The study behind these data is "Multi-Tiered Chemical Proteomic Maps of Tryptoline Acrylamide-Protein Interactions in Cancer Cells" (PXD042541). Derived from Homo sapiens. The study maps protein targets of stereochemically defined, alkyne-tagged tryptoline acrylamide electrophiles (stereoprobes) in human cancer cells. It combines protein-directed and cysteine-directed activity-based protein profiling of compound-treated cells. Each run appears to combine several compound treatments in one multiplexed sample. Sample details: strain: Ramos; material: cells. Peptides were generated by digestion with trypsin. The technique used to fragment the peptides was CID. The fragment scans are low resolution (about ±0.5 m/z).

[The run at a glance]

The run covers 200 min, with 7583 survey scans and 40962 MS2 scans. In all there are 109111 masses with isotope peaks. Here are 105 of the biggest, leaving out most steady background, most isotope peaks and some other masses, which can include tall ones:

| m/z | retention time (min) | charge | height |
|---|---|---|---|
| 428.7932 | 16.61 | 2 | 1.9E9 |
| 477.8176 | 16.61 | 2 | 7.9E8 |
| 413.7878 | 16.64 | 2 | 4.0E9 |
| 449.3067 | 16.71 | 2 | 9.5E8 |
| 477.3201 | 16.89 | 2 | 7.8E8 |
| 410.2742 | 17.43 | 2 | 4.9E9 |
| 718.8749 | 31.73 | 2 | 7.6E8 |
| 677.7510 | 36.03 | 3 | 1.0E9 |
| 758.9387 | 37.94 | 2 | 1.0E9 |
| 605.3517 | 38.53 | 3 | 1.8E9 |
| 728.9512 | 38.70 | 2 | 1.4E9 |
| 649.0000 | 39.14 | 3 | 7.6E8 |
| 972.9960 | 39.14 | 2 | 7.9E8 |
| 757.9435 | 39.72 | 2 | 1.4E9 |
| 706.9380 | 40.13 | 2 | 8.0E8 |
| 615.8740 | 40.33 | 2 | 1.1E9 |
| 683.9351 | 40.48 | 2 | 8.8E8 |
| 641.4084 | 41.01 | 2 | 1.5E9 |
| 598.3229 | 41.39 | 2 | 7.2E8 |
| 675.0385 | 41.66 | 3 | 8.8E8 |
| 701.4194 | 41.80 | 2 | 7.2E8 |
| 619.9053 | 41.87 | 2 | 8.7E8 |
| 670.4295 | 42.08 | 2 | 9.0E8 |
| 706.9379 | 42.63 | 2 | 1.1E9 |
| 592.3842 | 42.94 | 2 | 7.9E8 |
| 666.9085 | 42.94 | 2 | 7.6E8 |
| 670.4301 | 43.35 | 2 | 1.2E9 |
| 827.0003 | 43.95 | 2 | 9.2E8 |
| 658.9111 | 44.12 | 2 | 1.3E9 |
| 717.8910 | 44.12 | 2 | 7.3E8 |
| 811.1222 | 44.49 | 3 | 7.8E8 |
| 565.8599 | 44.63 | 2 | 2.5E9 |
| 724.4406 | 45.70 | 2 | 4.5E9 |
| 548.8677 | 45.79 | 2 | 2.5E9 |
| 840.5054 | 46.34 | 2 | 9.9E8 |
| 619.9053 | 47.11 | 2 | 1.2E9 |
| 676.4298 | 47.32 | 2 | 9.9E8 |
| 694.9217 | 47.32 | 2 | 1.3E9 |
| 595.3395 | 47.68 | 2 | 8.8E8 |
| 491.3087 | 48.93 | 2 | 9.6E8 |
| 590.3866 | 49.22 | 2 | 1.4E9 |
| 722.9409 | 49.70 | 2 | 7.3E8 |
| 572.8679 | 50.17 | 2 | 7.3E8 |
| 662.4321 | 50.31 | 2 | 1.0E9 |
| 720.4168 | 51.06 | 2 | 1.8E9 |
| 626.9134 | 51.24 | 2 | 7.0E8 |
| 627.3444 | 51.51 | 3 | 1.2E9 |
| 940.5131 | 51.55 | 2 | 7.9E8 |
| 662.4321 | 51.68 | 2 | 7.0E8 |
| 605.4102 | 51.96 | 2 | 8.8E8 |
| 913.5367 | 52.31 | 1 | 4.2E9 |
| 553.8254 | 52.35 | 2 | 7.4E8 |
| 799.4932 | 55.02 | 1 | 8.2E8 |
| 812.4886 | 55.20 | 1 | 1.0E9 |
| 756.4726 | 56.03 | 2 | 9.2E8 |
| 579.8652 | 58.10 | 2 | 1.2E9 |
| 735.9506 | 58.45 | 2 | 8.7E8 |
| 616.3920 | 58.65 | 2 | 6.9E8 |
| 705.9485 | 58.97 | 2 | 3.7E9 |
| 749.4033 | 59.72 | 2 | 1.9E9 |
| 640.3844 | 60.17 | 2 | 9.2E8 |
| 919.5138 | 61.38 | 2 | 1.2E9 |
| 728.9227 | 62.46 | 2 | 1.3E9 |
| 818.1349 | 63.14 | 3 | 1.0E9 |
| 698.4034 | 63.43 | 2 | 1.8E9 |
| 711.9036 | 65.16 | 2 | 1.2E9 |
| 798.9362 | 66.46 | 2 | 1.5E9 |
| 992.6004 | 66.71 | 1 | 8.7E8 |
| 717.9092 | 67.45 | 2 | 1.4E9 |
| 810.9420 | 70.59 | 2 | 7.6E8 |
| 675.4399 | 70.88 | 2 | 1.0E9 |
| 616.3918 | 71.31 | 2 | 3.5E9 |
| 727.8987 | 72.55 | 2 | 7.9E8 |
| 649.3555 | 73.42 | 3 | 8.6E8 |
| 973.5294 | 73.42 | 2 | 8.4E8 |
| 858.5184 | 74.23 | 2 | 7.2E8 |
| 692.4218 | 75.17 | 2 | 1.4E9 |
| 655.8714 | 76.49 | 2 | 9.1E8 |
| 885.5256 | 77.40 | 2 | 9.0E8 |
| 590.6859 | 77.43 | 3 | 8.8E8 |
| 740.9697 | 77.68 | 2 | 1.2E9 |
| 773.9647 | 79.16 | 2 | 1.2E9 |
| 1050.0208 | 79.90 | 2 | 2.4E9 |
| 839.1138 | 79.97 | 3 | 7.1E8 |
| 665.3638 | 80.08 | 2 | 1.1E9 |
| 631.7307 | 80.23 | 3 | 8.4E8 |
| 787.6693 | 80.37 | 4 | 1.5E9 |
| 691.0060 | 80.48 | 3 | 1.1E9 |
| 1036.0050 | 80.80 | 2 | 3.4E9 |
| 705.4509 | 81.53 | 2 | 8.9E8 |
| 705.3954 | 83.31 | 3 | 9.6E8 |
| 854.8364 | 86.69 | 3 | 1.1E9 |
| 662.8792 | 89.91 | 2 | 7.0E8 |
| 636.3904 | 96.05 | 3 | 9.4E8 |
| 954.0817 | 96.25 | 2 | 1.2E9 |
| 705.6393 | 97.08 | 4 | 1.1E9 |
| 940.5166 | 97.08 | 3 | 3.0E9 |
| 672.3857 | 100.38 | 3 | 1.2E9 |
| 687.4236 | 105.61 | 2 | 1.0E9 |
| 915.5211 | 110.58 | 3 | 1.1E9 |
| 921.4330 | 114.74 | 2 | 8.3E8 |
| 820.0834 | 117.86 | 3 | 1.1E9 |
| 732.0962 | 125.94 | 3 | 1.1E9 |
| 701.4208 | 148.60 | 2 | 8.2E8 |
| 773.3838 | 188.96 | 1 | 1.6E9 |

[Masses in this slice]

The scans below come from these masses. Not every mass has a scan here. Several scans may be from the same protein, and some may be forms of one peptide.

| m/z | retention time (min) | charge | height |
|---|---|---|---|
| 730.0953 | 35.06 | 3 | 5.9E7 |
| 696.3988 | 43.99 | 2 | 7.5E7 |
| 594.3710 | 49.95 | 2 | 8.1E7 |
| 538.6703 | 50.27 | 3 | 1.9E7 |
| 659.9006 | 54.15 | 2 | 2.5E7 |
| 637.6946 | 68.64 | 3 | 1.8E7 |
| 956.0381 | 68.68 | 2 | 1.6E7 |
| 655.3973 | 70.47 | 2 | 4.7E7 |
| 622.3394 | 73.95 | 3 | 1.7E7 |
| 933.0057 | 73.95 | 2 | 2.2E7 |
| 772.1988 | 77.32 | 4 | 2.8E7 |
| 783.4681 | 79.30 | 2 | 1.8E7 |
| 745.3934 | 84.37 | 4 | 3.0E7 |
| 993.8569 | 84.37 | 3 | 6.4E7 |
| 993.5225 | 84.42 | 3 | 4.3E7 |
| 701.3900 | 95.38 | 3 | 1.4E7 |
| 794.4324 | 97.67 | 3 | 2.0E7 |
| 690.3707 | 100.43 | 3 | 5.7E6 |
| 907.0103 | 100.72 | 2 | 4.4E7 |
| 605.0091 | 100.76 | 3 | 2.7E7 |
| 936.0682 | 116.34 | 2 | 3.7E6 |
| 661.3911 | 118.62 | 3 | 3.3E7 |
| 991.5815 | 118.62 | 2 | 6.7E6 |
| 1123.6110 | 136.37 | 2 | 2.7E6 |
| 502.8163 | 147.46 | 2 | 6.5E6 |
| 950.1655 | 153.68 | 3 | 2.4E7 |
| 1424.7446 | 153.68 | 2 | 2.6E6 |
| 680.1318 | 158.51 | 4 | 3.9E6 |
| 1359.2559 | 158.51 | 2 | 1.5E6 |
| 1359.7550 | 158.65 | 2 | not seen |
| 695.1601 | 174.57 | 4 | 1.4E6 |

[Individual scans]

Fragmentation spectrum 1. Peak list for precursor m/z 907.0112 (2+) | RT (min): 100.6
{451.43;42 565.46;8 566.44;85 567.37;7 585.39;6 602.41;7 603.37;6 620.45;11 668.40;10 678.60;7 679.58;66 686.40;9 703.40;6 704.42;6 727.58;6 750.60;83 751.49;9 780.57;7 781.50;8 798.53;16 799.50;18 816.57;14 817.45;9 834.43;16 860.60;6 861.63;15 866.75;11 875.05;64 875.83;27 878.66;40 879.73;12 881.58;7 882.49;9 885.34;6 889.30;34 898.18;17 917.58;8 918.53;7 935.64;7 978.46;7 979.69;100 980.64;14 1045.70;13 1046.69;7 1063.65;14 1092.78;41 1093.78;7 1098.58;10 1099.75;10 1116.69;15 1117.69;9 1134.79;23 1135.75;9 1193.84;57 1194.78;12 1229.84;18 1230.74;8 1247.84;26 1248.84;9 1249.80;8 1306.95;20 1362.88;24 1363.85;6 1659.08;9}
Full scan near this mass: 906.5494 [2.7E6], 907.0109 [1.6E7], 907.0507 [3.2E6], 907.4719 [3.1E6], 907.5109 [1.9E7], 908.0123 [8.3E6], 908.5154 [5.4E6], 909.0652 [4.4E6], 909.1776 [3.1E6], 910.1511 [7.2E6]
Interpretation: STGNFLTLTQAIDK[TMTpro]
Match probability: 99%
Protein: Leucine--tRNA ligase, cytoplasmic (LARS1, Q9P2J5)
Labelled peaks: y1 (451.43) | y2 (566.44) | y2 13C (567.37) | b6-H2O (602.41) | b6 (620.45) | y3 (679.58) | b7-H2O (703.40) | y10^2+ (727.58) | y4 (750.60) | y4 13C (751.49) | b8-H2O (816.57) | b8-H2O 13C (817.45) | b8 (834.43) | y5-H2O (860.60) | y5-NH3 (861.63) | y5 (878.66) | y5 13C (879.73) | p-H2O^2+ (898.18) | b9-H2O (917.58) | b9 (935.64) | y6 (979.69) | y6 13C (980.64) | b10-H2O (1045.70) | b10 (1063.65) | y7 (1092.78) | y7 13C (1093.78) | b11-H2O (1116.69) | b11 (1134.79) | b11 13C (1135.75) | y8 (1193.84) | y8 13C (1194.78) | b12-H2O (1229.84) | b12 (1247.84) | b12 13C (1248.84) | y9 (1306.95) | b13 (1362.88) | b13 13C (1363.85)

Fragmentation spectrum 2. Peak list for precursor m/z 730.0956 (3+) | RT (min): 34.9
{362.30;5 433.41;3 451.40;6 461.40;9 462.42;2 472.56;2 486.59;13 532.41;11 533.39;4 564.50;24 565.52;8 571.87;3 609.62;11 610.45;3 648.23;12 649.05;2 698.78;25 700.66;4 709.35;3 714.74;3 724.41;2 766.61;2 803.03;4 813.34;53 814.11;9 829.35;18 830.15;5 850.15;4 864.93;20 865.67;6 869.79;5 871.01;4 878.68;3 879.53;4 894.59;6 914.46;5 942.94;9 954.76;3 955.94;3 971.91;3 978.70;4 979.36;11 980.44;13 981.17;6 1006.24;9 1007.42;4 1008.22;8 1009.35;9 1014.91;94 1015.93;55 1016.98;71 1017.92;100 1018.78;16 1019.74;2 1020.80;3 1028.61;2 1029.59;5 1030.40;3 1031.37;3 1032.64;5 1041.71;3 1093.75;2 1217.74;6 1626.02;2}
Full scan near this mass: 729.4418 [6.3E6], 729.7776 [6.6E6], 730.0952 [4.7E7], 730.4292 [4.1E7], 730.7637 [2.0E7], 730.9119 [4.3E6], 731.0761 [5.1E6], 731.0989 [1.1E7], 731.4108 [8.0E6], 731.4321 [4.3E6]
Interpretation: [TMTpro]-GVAPVSRPPEQSDLK[TMTpro]
Match probability: 99%
Protein: Transmembrane protein 131-like (TMEM131L, A2VDJ0)
Labelled peaks: b1 (362.30) | y1 (451.40) | b2 (461.40) | b2 13C (462.42) | b7^2+ (486.59) | b3 (532.41) | b3 13C (533.39) | y2 (564.50) | y2 13C (565.52) | y8^2+ (609.62) | b10^2+ (648.23) | p-H2O^3+ (724.41) | y4 (766.61) | b13^2+ (813.34) | y12^2+ (829.35) | y13^2+ (864.93) | b14^2+ (869.79) | y5 (894.59) | y8 (1217.74)

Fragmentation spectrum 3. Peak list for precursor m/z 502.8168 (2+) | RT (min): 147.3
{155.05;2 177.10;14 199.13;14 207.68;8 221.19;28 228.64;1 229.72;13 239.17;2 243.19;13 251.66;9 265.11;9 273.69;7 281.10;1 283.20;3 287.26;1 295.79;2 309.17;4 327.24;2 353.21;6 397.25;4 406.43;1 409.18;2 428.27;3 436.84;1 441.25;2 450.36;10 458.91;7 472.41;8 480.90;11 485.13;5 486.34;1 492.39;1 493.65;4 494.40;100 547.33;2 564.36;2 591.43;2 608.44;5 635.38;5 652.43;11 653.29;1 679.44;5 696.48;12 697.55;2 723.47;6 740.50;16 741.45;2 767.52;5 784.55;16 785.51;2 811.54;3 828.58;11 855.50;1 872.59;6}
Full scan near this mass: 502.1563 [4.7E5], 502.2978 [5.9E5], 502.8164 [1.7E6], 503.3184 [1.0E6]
Interpretation: unidentified

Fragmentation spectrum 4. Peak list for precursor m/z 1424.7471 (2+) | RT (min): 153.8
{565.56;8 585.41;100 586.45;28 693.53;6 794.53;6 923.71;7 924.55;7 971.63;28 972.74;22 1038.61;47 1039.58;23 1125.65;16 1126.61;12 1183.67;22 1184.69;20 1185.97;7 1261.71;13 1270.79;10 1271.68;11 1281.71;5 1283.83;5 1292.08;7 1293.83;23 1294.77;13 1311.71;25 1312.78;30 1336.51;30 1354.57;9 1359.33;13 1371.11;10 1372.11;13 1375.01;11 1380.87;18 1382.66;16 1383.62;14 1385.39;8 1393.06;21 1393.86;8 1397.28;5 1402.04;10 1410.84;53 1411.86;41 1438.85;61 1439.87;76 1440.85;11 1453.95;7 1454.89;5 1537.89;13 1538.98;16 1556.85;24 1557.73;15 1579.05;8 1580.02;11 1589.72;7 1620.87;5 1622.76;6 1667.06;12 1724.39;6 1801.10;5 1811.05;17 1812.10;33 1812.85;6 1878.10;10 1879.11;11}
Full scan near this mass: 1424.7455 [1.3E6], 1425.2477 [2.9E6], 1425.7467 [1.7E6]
Interpretation: [TMTpro]-FLQTEDSWVPASPDTGLDPLTVR
Match probability: 99%
Protein: Ribonuclease P protein subunit p25-like protein (RPP25L, Q8N5L8)
Labelled peaks: b2 (565.56) | y5 (585.41) | y5 13C (586.45) | b3 (693.53) | b4 (794.53) | b5 (923.71) | y9 (971.63) | y9 13C (972.74) | b6 (1038.61) | b6 13C (1039.58) | b7 (1125.65) | b7 13C (1126.61) | y11 (1183.67) | y11 13C (1184.69) | y12 (1270.79) | a8 (1283.83) | b8-H2O (1293.83) | b8 (1311.71) | b9 (1410.84) | b9 13C (1411.86) | y14 (1438.85) | y15 (1537.89) | y15 13C (1538.98) | b11 (1579.05) | y17 (1811.05) | b14 (1878.10) | b14 13C (1879.11)

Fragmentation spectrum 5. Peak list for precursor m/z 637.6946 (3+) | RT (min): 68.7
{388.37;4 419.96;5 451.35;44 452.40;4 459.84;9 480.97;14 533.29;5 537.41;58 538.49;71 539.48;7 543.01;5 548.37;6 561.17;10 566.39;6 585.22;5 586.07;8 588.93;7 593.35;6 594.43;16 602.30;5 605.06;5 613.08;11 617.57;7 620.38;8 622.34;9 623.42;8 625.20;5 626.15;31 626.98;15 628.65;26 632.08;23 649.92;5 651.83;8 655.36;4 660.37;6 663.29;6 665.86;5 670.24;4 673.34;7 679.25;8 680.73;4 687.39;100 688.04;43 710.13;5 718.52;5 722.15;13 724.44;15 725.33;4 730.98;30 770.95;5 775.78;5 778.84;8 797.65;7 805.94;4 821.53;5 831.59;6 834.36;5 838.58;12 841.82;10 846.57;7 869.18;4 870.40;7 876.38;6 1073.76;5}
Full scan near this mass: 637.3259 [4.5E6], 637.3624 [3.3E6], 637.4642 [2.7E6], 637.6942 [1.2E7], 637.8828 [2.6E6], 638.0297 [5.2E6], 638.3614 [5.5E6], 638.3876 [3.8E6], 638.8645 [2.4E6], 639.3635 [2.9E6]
Interpretation: [TMTpro]-EGNLQNLNWSK[TMTpro]
Match probability: 99%
Protein: Transmembrane protein 131-like (TMEM131L, A2VDJ0)
Labelled peaks: y1 (451.35) | y1 13C (452.40) | b6^2+ (480.97) | b7^2+ (537.41) | y2 (538.49) | y2 13C (539.48) | b8^2+ (594.43) | p-H2O^3+ (632.08) | b9^2+ (687.39) | b4 (718.52) | b10-H2O^2+ (722.15) | y3 (724.44) | y3 13C (725.33) | y4 (838.58) | b5 (846.57) | b7 (1073.76)

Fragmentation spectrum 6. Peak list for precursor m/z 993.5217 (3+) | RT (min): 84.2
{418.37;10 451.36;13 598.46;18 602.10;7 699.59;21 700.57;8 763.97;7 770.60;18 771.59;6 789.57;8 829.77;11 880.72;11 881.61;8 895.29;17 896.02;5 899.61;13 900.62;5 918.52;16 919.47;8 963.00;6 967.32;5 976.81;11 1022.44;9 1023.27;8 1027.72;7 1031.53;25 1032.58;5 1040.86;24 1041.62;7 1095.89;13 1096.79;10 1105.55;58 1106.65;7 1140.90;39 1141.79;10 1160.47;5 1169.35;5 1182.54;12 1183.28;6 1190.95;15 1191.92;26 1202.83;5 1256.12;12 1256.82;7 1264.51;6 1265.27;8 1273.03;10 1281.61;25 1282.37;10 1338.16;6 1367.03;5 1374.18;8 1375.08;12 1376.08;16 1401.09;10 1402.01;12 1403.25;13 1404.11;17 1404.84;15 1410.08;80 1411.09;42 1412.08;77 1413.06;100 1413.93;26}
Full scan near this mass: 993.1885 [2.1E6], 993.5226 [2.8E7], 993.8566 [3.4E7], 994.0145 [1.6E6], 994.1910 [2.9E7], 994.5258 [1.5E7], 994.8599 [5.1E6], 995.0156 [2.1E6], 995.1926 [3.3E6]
Interpretation: [TMTpro]-INQEEQRPVQMMYQEATFK[TMTpro]
Match probability: 99%
Protein: Serpin B9 (SERPINB9, P50453)
Labelled peaks: b1 (418.37) | y1 (451.36) | y2 (598.46) | b7^2+ (602.10) | y3 (699.59) | y3 13C (700.57) | b10^2+ (763.97) | y4 (770.60) | b4 (789.57) | b11^2+ (829.77) | b12^2+ (895.29) | y5 (899.61) | b5 (918.52) | b5 13C (919.47) | y13^2+ (967.32) | b13^2+ (976.81) | y6 (1027.72) | y14^2+ or b14-H2O^2+ (1031.53) | b14^2+ (1040.86) | y15^2+ (1095.89) | b16^2+ (1140.90) | b7 (1202.83)

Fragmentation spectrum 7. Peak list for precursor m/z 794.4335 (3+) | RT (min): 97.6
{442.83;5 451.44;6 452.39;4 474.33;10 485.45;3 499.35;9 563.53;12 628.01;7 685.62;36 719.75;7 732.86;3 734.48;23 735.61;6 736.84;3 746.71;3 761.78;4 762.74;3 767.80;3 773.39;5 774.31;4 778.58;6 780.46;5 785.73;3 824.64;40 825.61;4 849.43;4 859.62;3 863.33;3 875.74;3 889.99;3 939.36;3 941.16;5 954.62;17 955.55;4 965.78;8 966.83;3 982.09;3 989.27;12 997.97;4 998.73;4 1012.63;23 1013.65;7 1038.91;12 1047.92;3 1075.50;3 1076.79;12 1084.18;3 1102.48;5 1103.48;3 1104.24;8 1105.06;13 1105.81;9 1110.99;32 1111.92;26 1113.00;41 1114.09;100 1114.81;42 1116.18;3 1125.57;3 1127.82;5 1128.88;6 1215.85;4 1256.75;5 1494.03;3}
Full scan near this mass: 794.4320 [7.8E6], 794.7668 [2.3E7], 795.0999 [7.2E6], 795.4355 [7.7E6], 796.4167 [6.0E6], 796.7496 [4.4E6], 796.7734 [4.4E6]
Interpretation: [TMTpro]-FK[TMTpro]LQEDYDMESVLR
Match probability: 99%
Protein: Serpin B9 (SERPINB9, P50453)
Labelled peaks: y4 (474.33) | b3^2+ (499.35) | b4^2+ (563.53) | b5^2+ (628.01) | b6^2+ (685.62) | y6 (734.48) | y6 13C (735.61) | b8^2+ (824.64) | y7 (849.43) | b9^2+ (889.99) | b10^2+ (954.62) | y13^2+ (965.78) | b11-H2O^2+ (989.27) | y8 (1012.63) | y8 13C (1013.65) | b13^2+ (1104.24) | y10 (1256.75)

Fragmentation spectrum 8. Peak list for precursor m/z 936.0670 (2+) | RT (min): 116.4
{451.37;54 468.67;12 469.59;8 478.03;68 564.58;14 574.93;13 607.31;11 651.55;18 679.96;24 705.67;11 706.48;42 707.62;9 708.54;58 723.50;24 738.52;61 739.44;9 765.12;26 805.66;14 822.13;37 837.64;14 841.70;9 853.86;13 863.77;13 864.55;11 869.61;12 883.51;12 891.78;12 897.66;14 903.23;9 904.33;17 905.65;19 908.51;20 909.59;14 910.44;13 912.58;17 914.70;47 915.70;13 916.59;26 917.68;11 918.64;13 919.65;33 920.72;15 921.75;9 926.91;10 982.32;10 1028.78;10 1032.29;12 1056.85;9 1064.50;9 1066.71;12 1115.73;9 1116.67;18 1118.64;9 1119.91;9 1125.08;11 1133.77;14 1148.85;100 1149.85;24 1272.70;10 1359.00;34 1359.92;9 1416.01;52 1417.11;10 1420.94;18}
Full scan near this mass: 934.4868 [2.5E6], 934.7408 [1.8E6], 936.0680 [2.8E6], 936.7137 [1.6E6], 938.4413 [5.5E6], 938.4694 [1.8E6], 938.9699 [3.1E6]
Interpretation: VENIGPLPITVSSLK[TMTpro]
Match probability: 99%
Protein: Transmembrane protein 131-like (TMEM131L, A2VDJ0)
Labelled peaks: y1 (451.37) | y2 (564.58) | y8^2+ (574.93) | y3 (651.55) | b7-NH3 (706.48) | b7-NH3 13C (707.62) | y11^2+ (708.54) | b7 (723.50) | y4 (738.52) | y4 13C (739.44) | y12^2+ (765.12) | y13^2+ (822.13) | y5 (837.64) | a9 (905.65) | b9-NH3 (916.59) | b9-NH3 13C (917.68) | b11-H2O (1115.73) | b11-NH3 (1116.67) | b11 (1133.77) | y8 (1148.85) | y8 13C (1149.85) | y10 (1359.00) | y10 13C (1359.92) | y11 (1416.01) | y11 13C (1417.11) | b14 (1420.94)

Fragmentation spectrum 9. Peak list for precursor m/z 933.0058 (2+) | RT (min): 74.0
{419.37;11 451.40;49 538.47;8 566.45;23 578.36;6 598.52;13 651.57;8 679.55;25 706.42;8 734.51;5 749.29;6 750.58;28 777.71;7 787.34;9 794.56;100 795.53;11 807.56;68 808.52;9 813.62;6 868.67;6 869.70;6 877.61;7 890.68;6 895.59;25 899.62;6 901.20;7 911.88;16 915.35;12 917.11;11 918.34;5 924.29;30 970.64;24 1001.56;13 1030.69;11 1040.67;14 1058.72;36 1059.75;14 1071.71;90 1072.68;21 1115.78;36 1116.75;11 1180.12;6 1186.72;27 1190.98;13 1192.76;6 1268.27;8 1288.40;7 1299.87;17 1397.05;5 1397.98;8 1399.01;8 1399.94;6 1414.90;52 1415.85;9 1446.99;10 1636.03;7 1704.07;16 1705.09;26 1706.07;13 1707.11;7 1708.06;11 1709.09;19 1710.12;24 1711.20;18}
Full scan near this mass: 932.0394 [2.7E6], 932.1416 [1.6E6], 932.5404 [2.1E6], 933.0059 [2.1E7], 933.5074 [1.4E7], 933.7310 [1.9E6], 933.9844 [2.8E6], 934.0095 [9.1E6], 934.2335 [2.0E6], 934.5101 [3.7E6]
Interpretation: [TMTpro]-NFLDTYGPSDK[TMTpro]
Match probability: 99%
Protein: Transmembrane protein 131-like (TMEM131L, A2VDJ0)
Labelled peaks: b1 (419.37) | y1 (451.40) | a2 (538.47) | y2 or b2 (566.45) | a3 (651.57) | b3 (679.55) | y4 (750.58) | b4-NH3 (777.71) | b4 (794.56) | b4 13C (795.53) | y5 (807.56) | y5 13C (808.52) | b5-H2O (877.61) | b5 (895.59) | p-H2O^2+ (924.29) | y6 (970.64) | a6 (1030.69) | b6-H2O (1040.67) | b6 (1058.72) | b6 13C (1059.75) | y7 (1071.71) | y7 13C (1072.68) | b7 (1115.78) | b7 13C (1116.75) | y8 (1186.72) | y9 or b9 (1299.87) | b10 (1414.90) | b10 13C (1415.85) | y10 (1446.99)

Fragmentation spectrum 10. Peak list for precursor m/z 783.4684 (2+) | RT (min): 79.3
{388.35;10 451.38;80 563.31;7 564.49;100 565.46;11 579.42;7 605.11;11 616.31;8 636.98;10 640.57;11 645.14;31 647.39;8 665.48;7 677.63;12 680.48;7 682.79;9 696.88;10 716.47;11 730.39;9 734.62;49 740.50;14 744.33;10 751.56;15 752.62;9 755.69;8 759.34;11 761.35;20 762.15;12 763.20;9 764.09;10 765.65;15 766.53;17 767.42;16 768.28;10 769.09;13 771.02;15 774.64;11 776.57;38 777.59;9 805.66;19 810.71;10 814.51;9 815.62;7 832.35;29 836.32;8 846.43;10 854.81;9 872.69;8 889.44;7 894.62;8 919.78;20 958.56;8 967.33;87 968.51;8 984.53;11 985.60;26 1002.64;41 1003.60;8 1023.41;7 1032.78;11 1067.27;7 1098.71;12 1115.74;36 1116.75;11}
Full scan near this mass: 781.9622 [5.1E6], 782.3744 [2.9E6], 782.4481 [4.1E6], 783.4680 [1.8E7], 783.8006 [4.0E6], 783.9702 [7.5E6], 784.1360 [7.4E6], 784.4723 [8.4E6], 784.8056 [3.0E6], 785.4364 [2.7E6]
Interpretation: VFASELNAGIIK[TMTpro]
Match probability: 99%
Protein: Leucine--tRNA ligase, cytoplasmic (LARS1, Q9P2J5)
Labelled peaks: y1 (451.38) | y2 (564.49) | y2 13C (565.46) | b6 (647.39) | y3 (677.63) | y4 (734.62) | p-H2O^2+ (774.64) | y5 (805.66) | b8-H2O (814.51) | b9 (889.44) | y6 (919.78) | b10-H2O (984.53) | b10-NH3 (985.60) | b10 (1002.64) | b10 13C (1003.60) | y7 (1032.78) | b11-NH3 (1098.71) | b11 (1115.74) | b11 13C (1116.75)

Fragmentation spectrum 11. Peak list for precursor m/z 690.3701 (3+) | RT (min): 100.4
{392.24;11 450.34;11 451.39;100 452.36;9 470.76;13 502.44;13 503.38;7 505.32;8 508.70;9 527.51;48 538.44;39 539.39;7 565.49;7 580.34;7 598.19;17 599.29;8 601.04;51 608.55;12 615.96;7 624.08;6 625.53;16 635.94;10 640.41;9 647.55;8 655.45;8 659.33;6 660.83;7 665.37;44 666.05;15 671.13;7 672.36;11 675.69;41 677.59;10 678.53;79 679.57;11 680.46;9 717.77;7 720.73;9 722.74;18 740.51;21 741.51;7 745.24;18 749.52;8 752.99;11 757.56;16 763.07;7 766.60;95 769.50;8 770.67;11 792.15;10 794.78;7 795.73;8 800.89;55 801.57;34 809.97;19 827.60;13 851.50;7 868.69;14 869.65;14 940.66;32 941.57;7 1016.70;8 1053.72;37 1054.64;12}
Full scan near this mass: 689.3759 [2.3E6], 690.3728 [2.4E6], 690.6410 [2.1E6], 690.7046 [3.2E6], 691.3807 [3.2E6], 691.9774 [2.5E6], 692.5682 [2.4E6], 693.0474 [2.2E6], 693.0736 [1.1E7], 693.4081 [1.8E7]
Interpretation: [TMTpro]-QSC[Carbamidomethyl]FIIFEDSSK[TMTpro]
Match probability: 99%
Protein: Metal-response element-binding transcription factor 2 (MTF2, Q9Y483)
Labelled peaks: y1 (451.39) | y1 13C (452.36) | b2-H2O (502.44) | b6^2+ (527.51) | y2 (538.44) | y2 13C (539.39) | y7^2+ (565.49) | b7^2+ (601.04) | y3 (625.53) | b8^2+ (665.37) | y4 (740.51) | y4 13C (741.51) | b10-H2O^2+ (757.56) | b10^2+ (766.60) | b11^2+ (809.97) | b4 (827.60) | y5-H2O (851.50) | y5 (869.65) | b5 (940.66) | b5 13C (941.57) | y6 (1016.70) | b6 (1053.72) | b6 13C (1054.64)

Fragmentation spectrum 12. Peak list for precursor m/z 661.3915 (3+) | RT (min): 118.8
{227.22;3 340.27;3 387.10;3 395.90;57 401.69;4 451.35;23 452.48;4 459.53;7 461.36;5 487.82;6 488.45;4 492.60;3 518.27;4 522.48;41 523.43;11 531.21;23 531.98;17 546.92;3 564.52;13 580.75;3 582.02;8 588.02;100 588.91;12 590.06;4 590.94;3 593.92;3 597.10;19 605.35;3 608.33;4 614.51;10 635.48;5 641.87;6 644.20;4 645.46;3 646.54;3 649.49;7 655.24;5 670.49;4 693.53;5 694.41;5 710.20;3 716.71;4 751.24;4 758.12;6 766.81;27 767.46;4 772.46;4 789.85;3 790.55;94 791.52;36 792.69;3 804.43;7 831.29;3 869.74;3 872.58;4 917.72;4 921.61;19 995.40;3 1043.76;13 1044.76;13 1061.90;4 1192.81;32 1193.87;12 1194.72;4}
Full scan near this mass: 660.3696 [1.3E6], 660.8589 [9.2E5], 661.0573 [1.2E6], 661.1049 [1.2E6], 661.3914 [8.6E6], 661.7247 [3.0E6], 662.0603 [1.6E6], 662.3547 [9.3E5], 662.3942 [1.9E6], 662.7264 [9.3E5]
Interpretation: [TMTpro]-VIASELGSMPELK[TMTpro]
Match probability: 99%
Protein: Leucine--tRNA ligase, cytoplasmic (LARS1, Q9P2J5)
Labelled peaks: y4^2+ (395.90) | y1 (451.35) | y1 13C (452.48) | b6^2+ (459.53) | b7^2+ (487.82) | b8-H2O^2+ (522.48) | b8^2+ (531.21) | y2 (564.52) | b9-H2O^2+ (588.02) | b9^2+ (597.10) | y3 (693.53) | b12^2+ (766.81) | y4-H2O (772.46) | y4 (790.55) | y4 13C (791.52) | b5 (804.43) | b6 (917.72) | y5 (921.61) | b8-H2O (1043.76) | b9 (1192.81) | b9 13C (1193.87)

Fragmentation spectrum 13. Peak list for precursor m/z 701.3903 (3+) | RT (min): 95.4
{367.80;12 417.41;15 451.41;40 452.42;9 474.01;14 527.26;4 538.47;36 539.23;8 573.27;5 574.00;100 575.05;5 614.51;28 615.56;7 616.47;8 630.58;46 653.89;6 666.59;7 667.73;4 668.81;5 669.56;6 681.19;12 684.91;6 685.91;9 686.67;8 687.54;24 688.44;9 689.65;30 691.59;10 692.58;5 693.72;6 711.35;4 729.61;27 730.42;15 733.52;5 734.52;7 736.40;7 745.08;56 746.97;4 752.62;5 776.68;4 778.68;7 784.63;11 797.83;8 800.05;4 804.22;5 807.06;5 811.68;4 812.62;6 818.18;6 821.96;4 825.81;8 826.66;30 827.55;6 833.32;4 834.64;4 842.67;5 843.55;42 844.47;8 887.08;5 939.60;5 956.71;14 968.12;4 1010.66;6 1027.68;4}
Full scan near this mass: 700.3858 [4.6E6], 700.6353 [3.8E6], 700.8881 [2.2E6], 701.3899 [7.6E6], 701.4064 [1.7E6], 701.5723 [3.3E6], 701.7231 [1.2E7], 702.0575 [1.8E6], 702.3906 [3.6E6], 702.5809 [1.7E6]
Interpretation: [TMTpro]-YEHVLEALNDYK[TMTpro]
Match probability: 99%
Protein: Metal-response element-binding transcription factor 2 (MTF2, Q9Y483)
Labelled peaks: b3^2+ (367.80) | b4^2+ (417.41) | y1 (451.41) | y1 13C (452.42) | b5^2+ (474.01) | b6^2+ (538.47) | b7^2+ (574.00) | y2 (614.51) | y2 13C (615.56) | b8^2+ (630.58) | b9^2+ (687.54) | y3 (729.61) | y3 13C (730.42) | b3 (734.52) | b10^2+ (745.08) | b11^2+ (826.66) | y4 (843.55) | y4 13C (844.47) | y5-NH3 (939.60) | y5 (956.71) | y6-NH3 (1010.66) | y6 (1027.68)

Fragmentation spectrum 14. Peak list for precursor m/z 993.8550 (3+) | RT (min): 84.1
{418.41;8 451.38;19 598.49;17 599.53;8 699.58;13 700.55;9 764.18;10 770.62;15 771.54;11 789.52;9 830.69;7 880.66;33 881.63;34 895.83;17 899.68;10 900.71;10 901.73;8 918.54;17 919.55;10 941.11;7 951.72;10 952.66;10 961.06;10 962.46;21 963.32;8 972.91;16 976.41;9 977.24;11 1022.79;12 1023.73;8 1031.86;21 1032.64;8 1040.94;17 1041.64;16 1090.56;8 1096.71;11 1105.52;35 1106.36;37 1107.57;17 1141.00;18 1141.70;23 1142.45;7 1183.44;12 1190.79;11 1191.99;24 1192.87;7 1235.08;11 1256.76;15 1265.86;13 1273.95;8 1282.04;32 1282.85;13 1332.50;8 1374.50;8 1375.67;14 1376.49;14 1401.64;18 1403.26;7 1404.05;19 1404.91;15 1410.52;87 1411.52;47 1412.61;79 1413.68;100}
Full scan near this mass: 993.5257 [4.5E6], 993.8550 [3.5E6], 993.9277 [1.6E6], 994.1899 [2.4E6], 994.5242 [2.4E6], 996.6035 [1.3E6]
Interpretation: [TMTpro]-INQEEQ[Deamidated]RPVQMMYQEATFK[TMTpro]
Match probability: 45%
Other candidates: [TMTpro]-INQEEQRPVQ[Deamidated]MMYQEATFK[TMTpro] (15%); [TMTpro]-INQEEQRPVQMMYQEATFK[TMTpro] as its M+1 isotope (10%); [TMTpro]-IN[Deamidated]QEEQRPVQMMYQEATFK[TMTpro] (5%)
Protein: Serpin B9 (SERPINB9, P50453), if the peptide is right
Labelled peaks, taking the likeliest candidate: b1 (418.41) | y1 (451.38) | y2 (598.49) | y2 13C (599.53) | y3 (699.58) | y4 (770.62) | b4 (789.52) | b12^2+ (895.83) | y5 (899.68) | b5 (918.54) | b5 13C (919.55) | b13^2+ (977.24) | y14^2+ (1031.86) | b14^2+ (1040.94) | b15^2+ (1105.52) | b16^2+ (1141.00) | y7 (1190.79) | b17^2+ (1191.99) | y18^2+ (1282.04)

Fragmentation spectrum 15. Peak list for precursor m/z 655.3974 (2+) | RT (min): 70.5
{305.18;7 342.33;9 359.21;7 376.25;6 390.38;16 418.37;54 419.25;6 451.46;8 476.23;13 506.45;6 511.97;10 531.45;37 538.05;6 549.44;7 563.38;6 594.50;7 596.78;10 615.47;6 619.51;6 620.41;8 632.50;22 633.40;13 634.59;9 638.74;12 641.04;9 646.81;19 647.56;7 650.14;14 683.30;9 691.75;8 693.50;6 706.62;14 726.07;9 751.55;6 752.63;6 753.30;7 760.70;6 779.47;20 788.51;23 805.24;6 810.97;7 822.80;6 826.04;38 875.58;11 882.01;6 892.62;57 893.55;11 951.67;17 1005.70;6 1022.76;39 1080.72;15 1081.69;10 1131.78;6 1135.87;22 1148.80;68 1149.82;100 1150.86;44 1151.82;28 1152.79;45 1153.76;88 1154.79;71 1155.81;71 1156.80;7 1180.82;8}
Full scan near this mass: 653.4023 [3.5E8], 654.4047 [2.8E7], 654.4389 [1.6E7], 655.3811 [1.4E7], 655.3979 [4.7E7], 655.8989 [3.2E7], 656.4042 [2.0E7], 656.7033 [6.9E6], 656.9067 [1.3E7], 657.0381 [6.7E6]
Interpretation: [TMTpro]-LIEQYALR
Match probability: 99%
Protein: Gamma-taxilin (TXLNG, Q9NUQ3)
Labelled peaks: y3-NH3 (342.33) | y3 (359.21) | a1 or y6^2+ (390.38) | b1 (418.37) | b1 13C (419.25) | b2 (531.45) | a3 (632.50) | y6 (779.47) | b4 (788.51) | y7-NH3 (875.58) | y7 (892.62) | y7 13C (893.55) | b5 (951.67) | b6-NH3 (1005.70) | b6 (1022.76) | b7 (1135.87)

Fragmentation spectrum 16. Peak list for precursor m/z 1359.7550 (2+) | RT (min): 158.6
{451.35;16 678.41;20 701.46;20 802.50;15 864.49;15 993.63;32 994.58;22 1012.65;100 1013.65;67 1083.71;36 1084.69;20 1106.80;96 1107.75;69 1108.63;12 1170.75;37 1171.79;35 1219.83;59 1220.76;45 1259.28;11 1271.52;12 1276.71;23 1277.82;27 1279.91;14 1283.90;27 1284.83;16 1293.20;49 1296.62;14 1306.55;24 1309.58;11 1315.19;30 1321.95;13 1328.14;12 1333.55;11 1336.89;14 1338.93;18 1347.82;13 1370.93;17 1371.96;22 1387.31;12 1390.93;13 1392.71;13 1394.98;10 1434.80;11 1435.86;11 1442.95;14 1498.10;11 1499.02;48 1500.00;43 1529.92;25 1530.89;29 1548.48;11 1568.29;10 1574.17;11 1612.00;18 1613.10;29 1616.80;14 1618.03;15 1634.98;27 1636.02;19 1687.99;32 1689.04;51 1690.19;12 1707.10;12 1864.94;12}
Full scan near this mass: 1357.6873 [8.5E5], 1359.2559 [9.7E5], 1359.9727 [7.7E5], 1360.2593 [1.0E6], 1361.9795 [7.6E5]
Interpretation: [TMTpro]-ELMGEEILGASLSAPLTSYK[TMTpro] as its M+1 isotope
Match probability: 99%
Protein: Leucine--tRNA ligase, cytoplasmic (LARS1, Q9P2J5)
Labelled peaks: y1 (451.35) | b3 (678.41) | y3 (701.46) | y4 (802.50) | b5 (864.49) | b6 (993.63) | b6 13C (994.58) | y6 (1012.65) | y6 13C (1013.65) | y7 (1083.71) | y7 13C (1084.69) | b7 (1106.80) | b7 13C (1107.75) | y8 (1170.75) | b8 (1219.83) | b8 13C (1220.76) | b9 (1276.71) | y9 (1283.90) | y9 13C (1284.83) | b10 (1347.82) | y10 (1370.93) | b11 (1434.80) | b11 13C (1435.86) | y12 (1499.02) | y12 13C (1500.00) | b12-H2O (1529.92) | y13 (1612.00) | b13 (1634.98) | b13 13C (1636.02) | b14-H2O (1687.99) | y14-H2O (1707.10)

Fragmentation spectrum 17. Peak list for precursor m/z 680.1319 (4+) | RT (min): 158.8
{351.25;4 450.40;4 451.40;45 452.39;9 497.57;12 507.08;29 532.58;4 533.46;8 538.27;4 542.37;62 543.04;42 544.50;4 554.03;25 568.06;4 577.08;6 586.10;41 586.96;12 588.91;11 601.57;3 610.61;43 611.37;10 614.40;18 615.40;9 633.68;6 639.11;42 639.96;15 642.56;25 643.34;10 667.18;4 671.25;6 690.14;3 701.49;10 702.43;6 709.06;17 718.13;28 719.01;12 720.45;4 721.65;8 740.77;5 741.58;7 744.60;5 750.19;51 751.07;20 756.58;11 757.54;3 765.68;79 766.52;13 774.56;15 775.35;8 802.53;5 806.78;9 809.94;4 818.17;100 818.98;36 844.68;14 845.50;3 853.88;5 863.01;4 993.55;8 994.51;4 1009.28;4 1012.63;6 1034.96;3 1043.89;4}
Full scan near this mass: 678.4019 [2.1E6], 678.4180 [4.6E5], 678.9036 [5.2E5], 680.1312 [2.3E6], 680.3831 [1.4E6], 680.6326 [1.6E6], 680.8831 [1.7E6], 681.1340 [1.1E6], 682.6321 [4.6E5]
Interpretation: [TMTpro]-ELMGEEILGASLSAPLTSYK[TMTpro]
Match probability: 99%
Protein: Leucine--tRNA ligase, cytoplasmic (LARS1, Q9P2J5)
Labelled peaks: y3^2+ (351.25) | y1 (451.40) | y1 13C (452.39) | y6^2+ (507.08) | y7^2+ (542.37) | b7^2+ (554.03) | y8^2+ (586.10) | y2 (614.40) | y2 13C (615.40) | y9^2+ (642.56) | y3 (701.49) | y3 13C (702.43) | b11-H2O^2+ (709.06) | b11^2+ (718.13) | y11^2+ (721.65) | y12^2+ (750.19) | b12-H2O^2+ (765.68) | b12^2+ (774.56) | y4 (802.53) | y13^2+ (806.78) | b13^2+ (818.17) | b14-H2O^2+ (844.68) | y14^2+ (863.01) | b6 (993.55) | b17^2+ (1009.28) | y6 (1012.63)

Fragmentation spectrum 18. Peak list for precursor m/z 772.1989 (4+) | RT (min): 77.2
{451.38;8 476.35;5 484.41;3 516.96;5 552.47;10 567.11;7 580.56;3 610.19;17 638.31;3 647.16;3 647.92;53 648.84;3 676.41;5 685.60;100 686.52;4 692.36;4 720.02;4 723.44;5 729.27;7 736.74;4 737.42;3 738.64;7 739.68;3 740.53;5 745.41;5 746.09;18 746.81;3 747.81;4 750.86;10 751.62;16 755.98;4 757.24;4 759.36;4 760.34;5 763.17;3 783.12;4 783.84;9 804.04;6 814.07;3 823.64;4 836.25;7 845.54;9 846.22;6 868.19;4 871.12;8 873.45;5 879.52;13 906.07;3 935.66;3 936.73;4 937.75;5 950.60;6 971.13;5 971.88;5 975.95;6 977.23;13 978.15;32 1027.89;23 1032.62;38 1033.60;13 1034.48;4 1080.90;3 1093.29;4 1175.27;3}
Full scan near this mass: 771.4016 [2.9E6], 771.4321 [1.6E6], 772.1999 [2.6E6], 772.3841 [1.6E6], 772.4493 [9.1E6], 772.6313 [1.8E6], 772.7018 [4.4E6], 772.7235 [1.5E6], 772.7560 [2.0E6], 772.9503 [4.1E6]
Interpretation: [TMTpro]-K[TMTpro]TEGK[TMTpro]IEELLPGSSIDAETR
Match probability: 99%
Protein: Serpin B9 (SERPINB9, P50453)
Labelled peaks: y4 (476.35) | b10^3+ or y13-H2O^2+ (685.60) | b1 (737.42) | y19^3+ (783.84) | b16^3+ (871.12) | b3-NH3 (950.60) | b10^2+ (1027.89) | y10 (1032.62) | y10 13C (1033.60) | y19^2+ (1175.27)

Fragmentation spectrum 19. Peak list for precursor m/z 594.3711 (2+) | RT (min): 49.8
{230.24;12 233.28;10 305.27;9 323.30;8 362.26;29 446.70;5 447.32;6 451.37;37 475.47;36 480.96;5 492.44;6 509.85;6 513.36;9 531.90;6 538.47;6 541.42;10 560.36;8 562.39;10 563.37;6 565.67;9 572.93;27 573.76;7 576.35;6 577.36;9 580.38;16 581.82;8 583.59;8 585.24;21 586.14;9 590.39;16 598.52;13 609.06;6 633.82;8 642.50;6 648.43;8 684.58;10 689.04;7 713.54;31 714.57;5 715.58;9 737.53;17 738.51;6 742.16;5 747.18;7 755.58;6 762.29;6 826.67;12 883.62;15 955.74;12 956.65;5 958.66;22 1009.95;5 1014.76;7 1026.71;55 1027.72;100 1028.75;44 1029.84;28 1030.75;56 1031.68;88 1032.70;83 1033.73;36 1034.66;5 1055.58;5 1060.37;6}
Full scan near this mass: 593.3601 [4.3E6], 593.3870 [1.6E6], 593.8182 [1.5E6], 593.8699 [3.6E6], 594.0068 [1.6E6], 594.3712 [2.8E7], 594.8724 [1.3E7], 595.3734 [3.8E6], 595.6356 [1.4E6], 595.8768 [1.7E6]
Interpretation: unassigned

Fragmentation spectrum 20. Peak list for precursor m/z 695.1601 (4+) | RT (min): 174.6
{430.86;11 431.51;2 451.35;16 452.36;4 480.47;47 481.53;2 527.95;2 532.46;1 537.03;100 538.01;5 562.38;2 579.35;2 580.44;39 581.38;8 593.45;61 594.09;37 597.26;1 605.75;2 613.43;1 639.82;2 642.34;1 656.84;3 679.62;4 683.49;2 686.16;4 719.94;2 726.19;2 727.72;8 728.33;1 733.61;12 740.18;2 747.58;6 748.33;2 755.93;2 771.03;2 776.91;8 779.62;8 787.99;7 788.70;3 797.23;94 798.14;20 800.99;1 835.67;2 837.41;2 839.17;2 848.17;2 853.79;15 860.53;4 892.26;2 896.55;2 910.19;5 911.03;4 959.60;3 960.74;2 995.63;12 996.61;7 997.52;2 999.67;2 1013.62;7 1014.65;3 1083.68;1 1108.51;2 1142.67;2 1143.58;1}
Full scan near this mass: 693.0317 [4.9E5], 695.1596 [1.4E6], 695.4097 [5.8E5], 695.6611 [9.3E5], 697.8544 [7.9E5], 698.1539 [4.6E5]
Interpretation: [TMTpro]-ELSLLVLLPDDGVELSTVEK[TMTpro]
Match probability: 90%
Protein: Serpin B9 (SERPINB9, P50453)
Labelled peaks: b5^2+ (430.86) | y1 (451.35) | y1 13C (452.36) | b6^2+ (480.47) | b7^2+ (537.03) | y2-H2O (562.38) | y2 (580.44) | y2 13C (581.38) | b8^2+ (593.45) | y3 (679.62) | b4 (747.58) | y12^2+ (797.23) | y13^2+ (853.79) | b5 (860.53) | y14^2+ (910.19)

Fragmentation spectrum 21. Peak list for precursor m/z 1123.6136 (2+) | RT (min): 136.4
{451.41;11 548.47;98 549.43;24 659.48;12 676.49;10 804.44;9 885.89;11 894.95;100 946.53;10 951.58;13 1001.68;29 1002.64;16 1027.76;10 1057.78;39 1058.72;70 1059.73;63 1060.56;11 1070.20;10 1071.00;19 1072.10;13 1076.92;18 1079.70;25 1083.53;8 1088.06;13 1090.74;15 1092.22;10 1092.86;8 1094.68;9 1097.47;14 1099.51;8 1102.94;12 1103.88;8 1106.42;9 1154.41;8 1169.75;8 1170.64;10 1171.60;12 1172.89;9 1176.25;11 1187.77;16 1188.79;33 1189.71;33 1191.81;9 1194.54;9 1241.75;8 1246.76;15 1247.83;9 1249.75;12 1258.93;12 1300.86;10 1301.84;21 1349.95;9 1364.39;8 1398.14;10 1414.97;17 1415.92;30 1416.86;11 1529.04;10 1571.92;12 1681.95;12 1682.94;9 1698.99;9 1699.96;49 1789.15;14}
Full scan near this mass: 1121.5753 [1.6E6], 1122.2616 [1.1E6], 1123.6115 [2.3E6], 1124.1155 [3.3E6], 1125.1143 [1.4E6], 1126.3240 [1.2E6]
Interpretation: no confident match

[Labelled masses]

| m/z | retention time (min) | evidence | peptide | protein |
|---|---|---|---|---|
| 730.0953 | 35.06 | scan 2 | [TMTpro]-GVAPVSRPPEQSDLK[TMTpro] | TMEM131L |
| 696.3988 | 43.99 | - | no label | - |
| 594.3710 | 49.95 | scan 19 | no label | - |
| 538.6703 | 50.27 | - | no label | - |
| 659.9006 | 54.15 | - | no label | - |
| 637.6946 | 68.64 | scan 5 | [TMTpro]-EGNLQNLNWSK[TMTpro] | TMEM131L |
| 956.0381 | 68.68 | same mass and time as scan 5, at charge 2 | [TMTpro]-EGNLQNLNWSK[TMTpro] | TMEM131L |
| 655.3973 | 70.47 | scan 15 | [TMTpro]-LIEQYALR | TXLNG |
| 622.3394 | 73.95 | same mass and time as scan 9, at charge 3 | [TMTpro]-NFLDTYGPSDK[TMTpro] | TMEM131L |
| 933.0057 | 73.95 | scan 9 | [TMTpro]-NFLDTYGPSDK[TMTpro] | TMEM131L |
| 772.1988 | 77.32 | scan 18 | [TMTpro]-K[TMTpro]TEGK[TMTpro]IEELLPGSSIDAETR | SERPINB9 |
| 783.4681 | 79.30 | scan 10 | VFASELNAGIIK[TMTpro] | LARS1 |
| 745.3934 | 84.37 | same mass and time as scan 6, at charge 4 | [TMTpro]-INQEEQRPVQMMYQEATFK[TMTpro] | SERPINB9 |
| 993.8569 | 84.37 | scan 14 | [TMTpro]-INQEEQ[Deamidated]RPVQMMYQEATFK[TMTpro] (only a guess) | SERPINB9, if the peptide is right |
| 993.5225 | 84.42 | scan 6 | [TMTpro]-INQEEQRPVQMMYQEATFK[TMTpro] | SERPINB9 |
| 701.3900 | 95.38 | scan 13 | [TMTpro]-YEHVLEALNDYK[TMTpro] | MTF2 |
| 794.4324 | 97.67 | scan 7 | [TMTpro]-FK[TMTpro]LQEDYDMESVLR | SERPINB9 |
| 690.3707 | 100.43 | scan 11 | [TMTpro]-QSC[Carbamidomethyl]FIIFEDSSK[TMTpro] | MTF2 |
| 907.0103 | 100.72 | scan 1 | STGNFLTLTQAIDK[TMTpro] | LARS1 |
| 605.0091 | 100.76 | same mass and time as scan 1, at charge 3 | STGNFLTLTQAIDK[TMTpro] | LARS1 |
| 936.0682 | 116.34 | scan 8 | VENIGPLPITVSSLK[TMTpro] | TMEM131L |
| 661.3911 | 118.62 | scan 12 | [TMTpro]-VIASELGSMPELK[TMTpro] | LARS1 |
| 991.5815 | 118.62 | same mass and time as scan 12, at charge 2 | [TMTpro]-VIASELGSMPELK[TMTpro] | LARS1 |
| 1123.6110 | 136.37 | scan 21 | no label | - |
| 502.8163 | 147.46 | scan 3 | no label | - |
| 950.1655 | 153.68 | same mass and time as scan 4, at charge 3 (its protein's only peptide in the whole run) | [TMTpro]-FLQTEDSWVPASPDTGLDPLTVR | RPP25L (rests on one peptide) |
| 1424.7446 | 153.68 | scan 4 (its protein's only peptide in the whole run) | [TMTpro]-FLQTEDSWVPASPDTGLDPLTVR | RPP25L (rests on one peptide) |
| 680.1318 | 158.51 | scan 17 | [TMTpro]-ELMGEEILGASLSAPLTSYK[TMTpro] | LARS1 |
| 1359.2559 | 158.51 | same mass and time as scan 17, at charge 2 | [TMTpro]-ELMGEEILGASLSAPLTSYK[TMTpro] | LARS1 |
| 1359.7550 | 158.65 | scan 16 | [TMTpro]-ELMGEEILGASLSAPLTSYK[TMTpro] as its M+1 isotope | LARS1 |
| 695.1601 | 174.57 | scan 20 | [TMTpro]-ELSLLVLLPDDGVELSTVEK[TMTpro] | SERPINB9 |

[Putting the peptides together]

- Scans 1, 10, 12, 16 and 17: 4 peptides of Leucine--tRNA ligase, cytoplasmic (LARS1, Q9P2J5). These scans cover residues 351-370, 720-733, 796-807 and 971-983 of its 1176 residues.
- Scans 2, 5, 8 and 9: 4 peptides of Transmembrane protein 131-like (TMEM131L, A2VDJ0). These scans cover residues 771-785, 934-944, 1203-1213 and 1224-1238 of its 1609 residues.
- Scans 6, 7, 18 and 20: 4 peptides of Serpin B9 (SERPINB9, P50453). These scans cover residues 139-158, 187-205, 225-244 and 272-285 of its 376 residues. Scan 14 may belong here too.
- Scans 11 and 13: 2 peptides of Metal-response element-binding transcription factor 2 (MTF2, Q9Y483). These scans cover residues 74-85 and 317-328 of its 593 residues.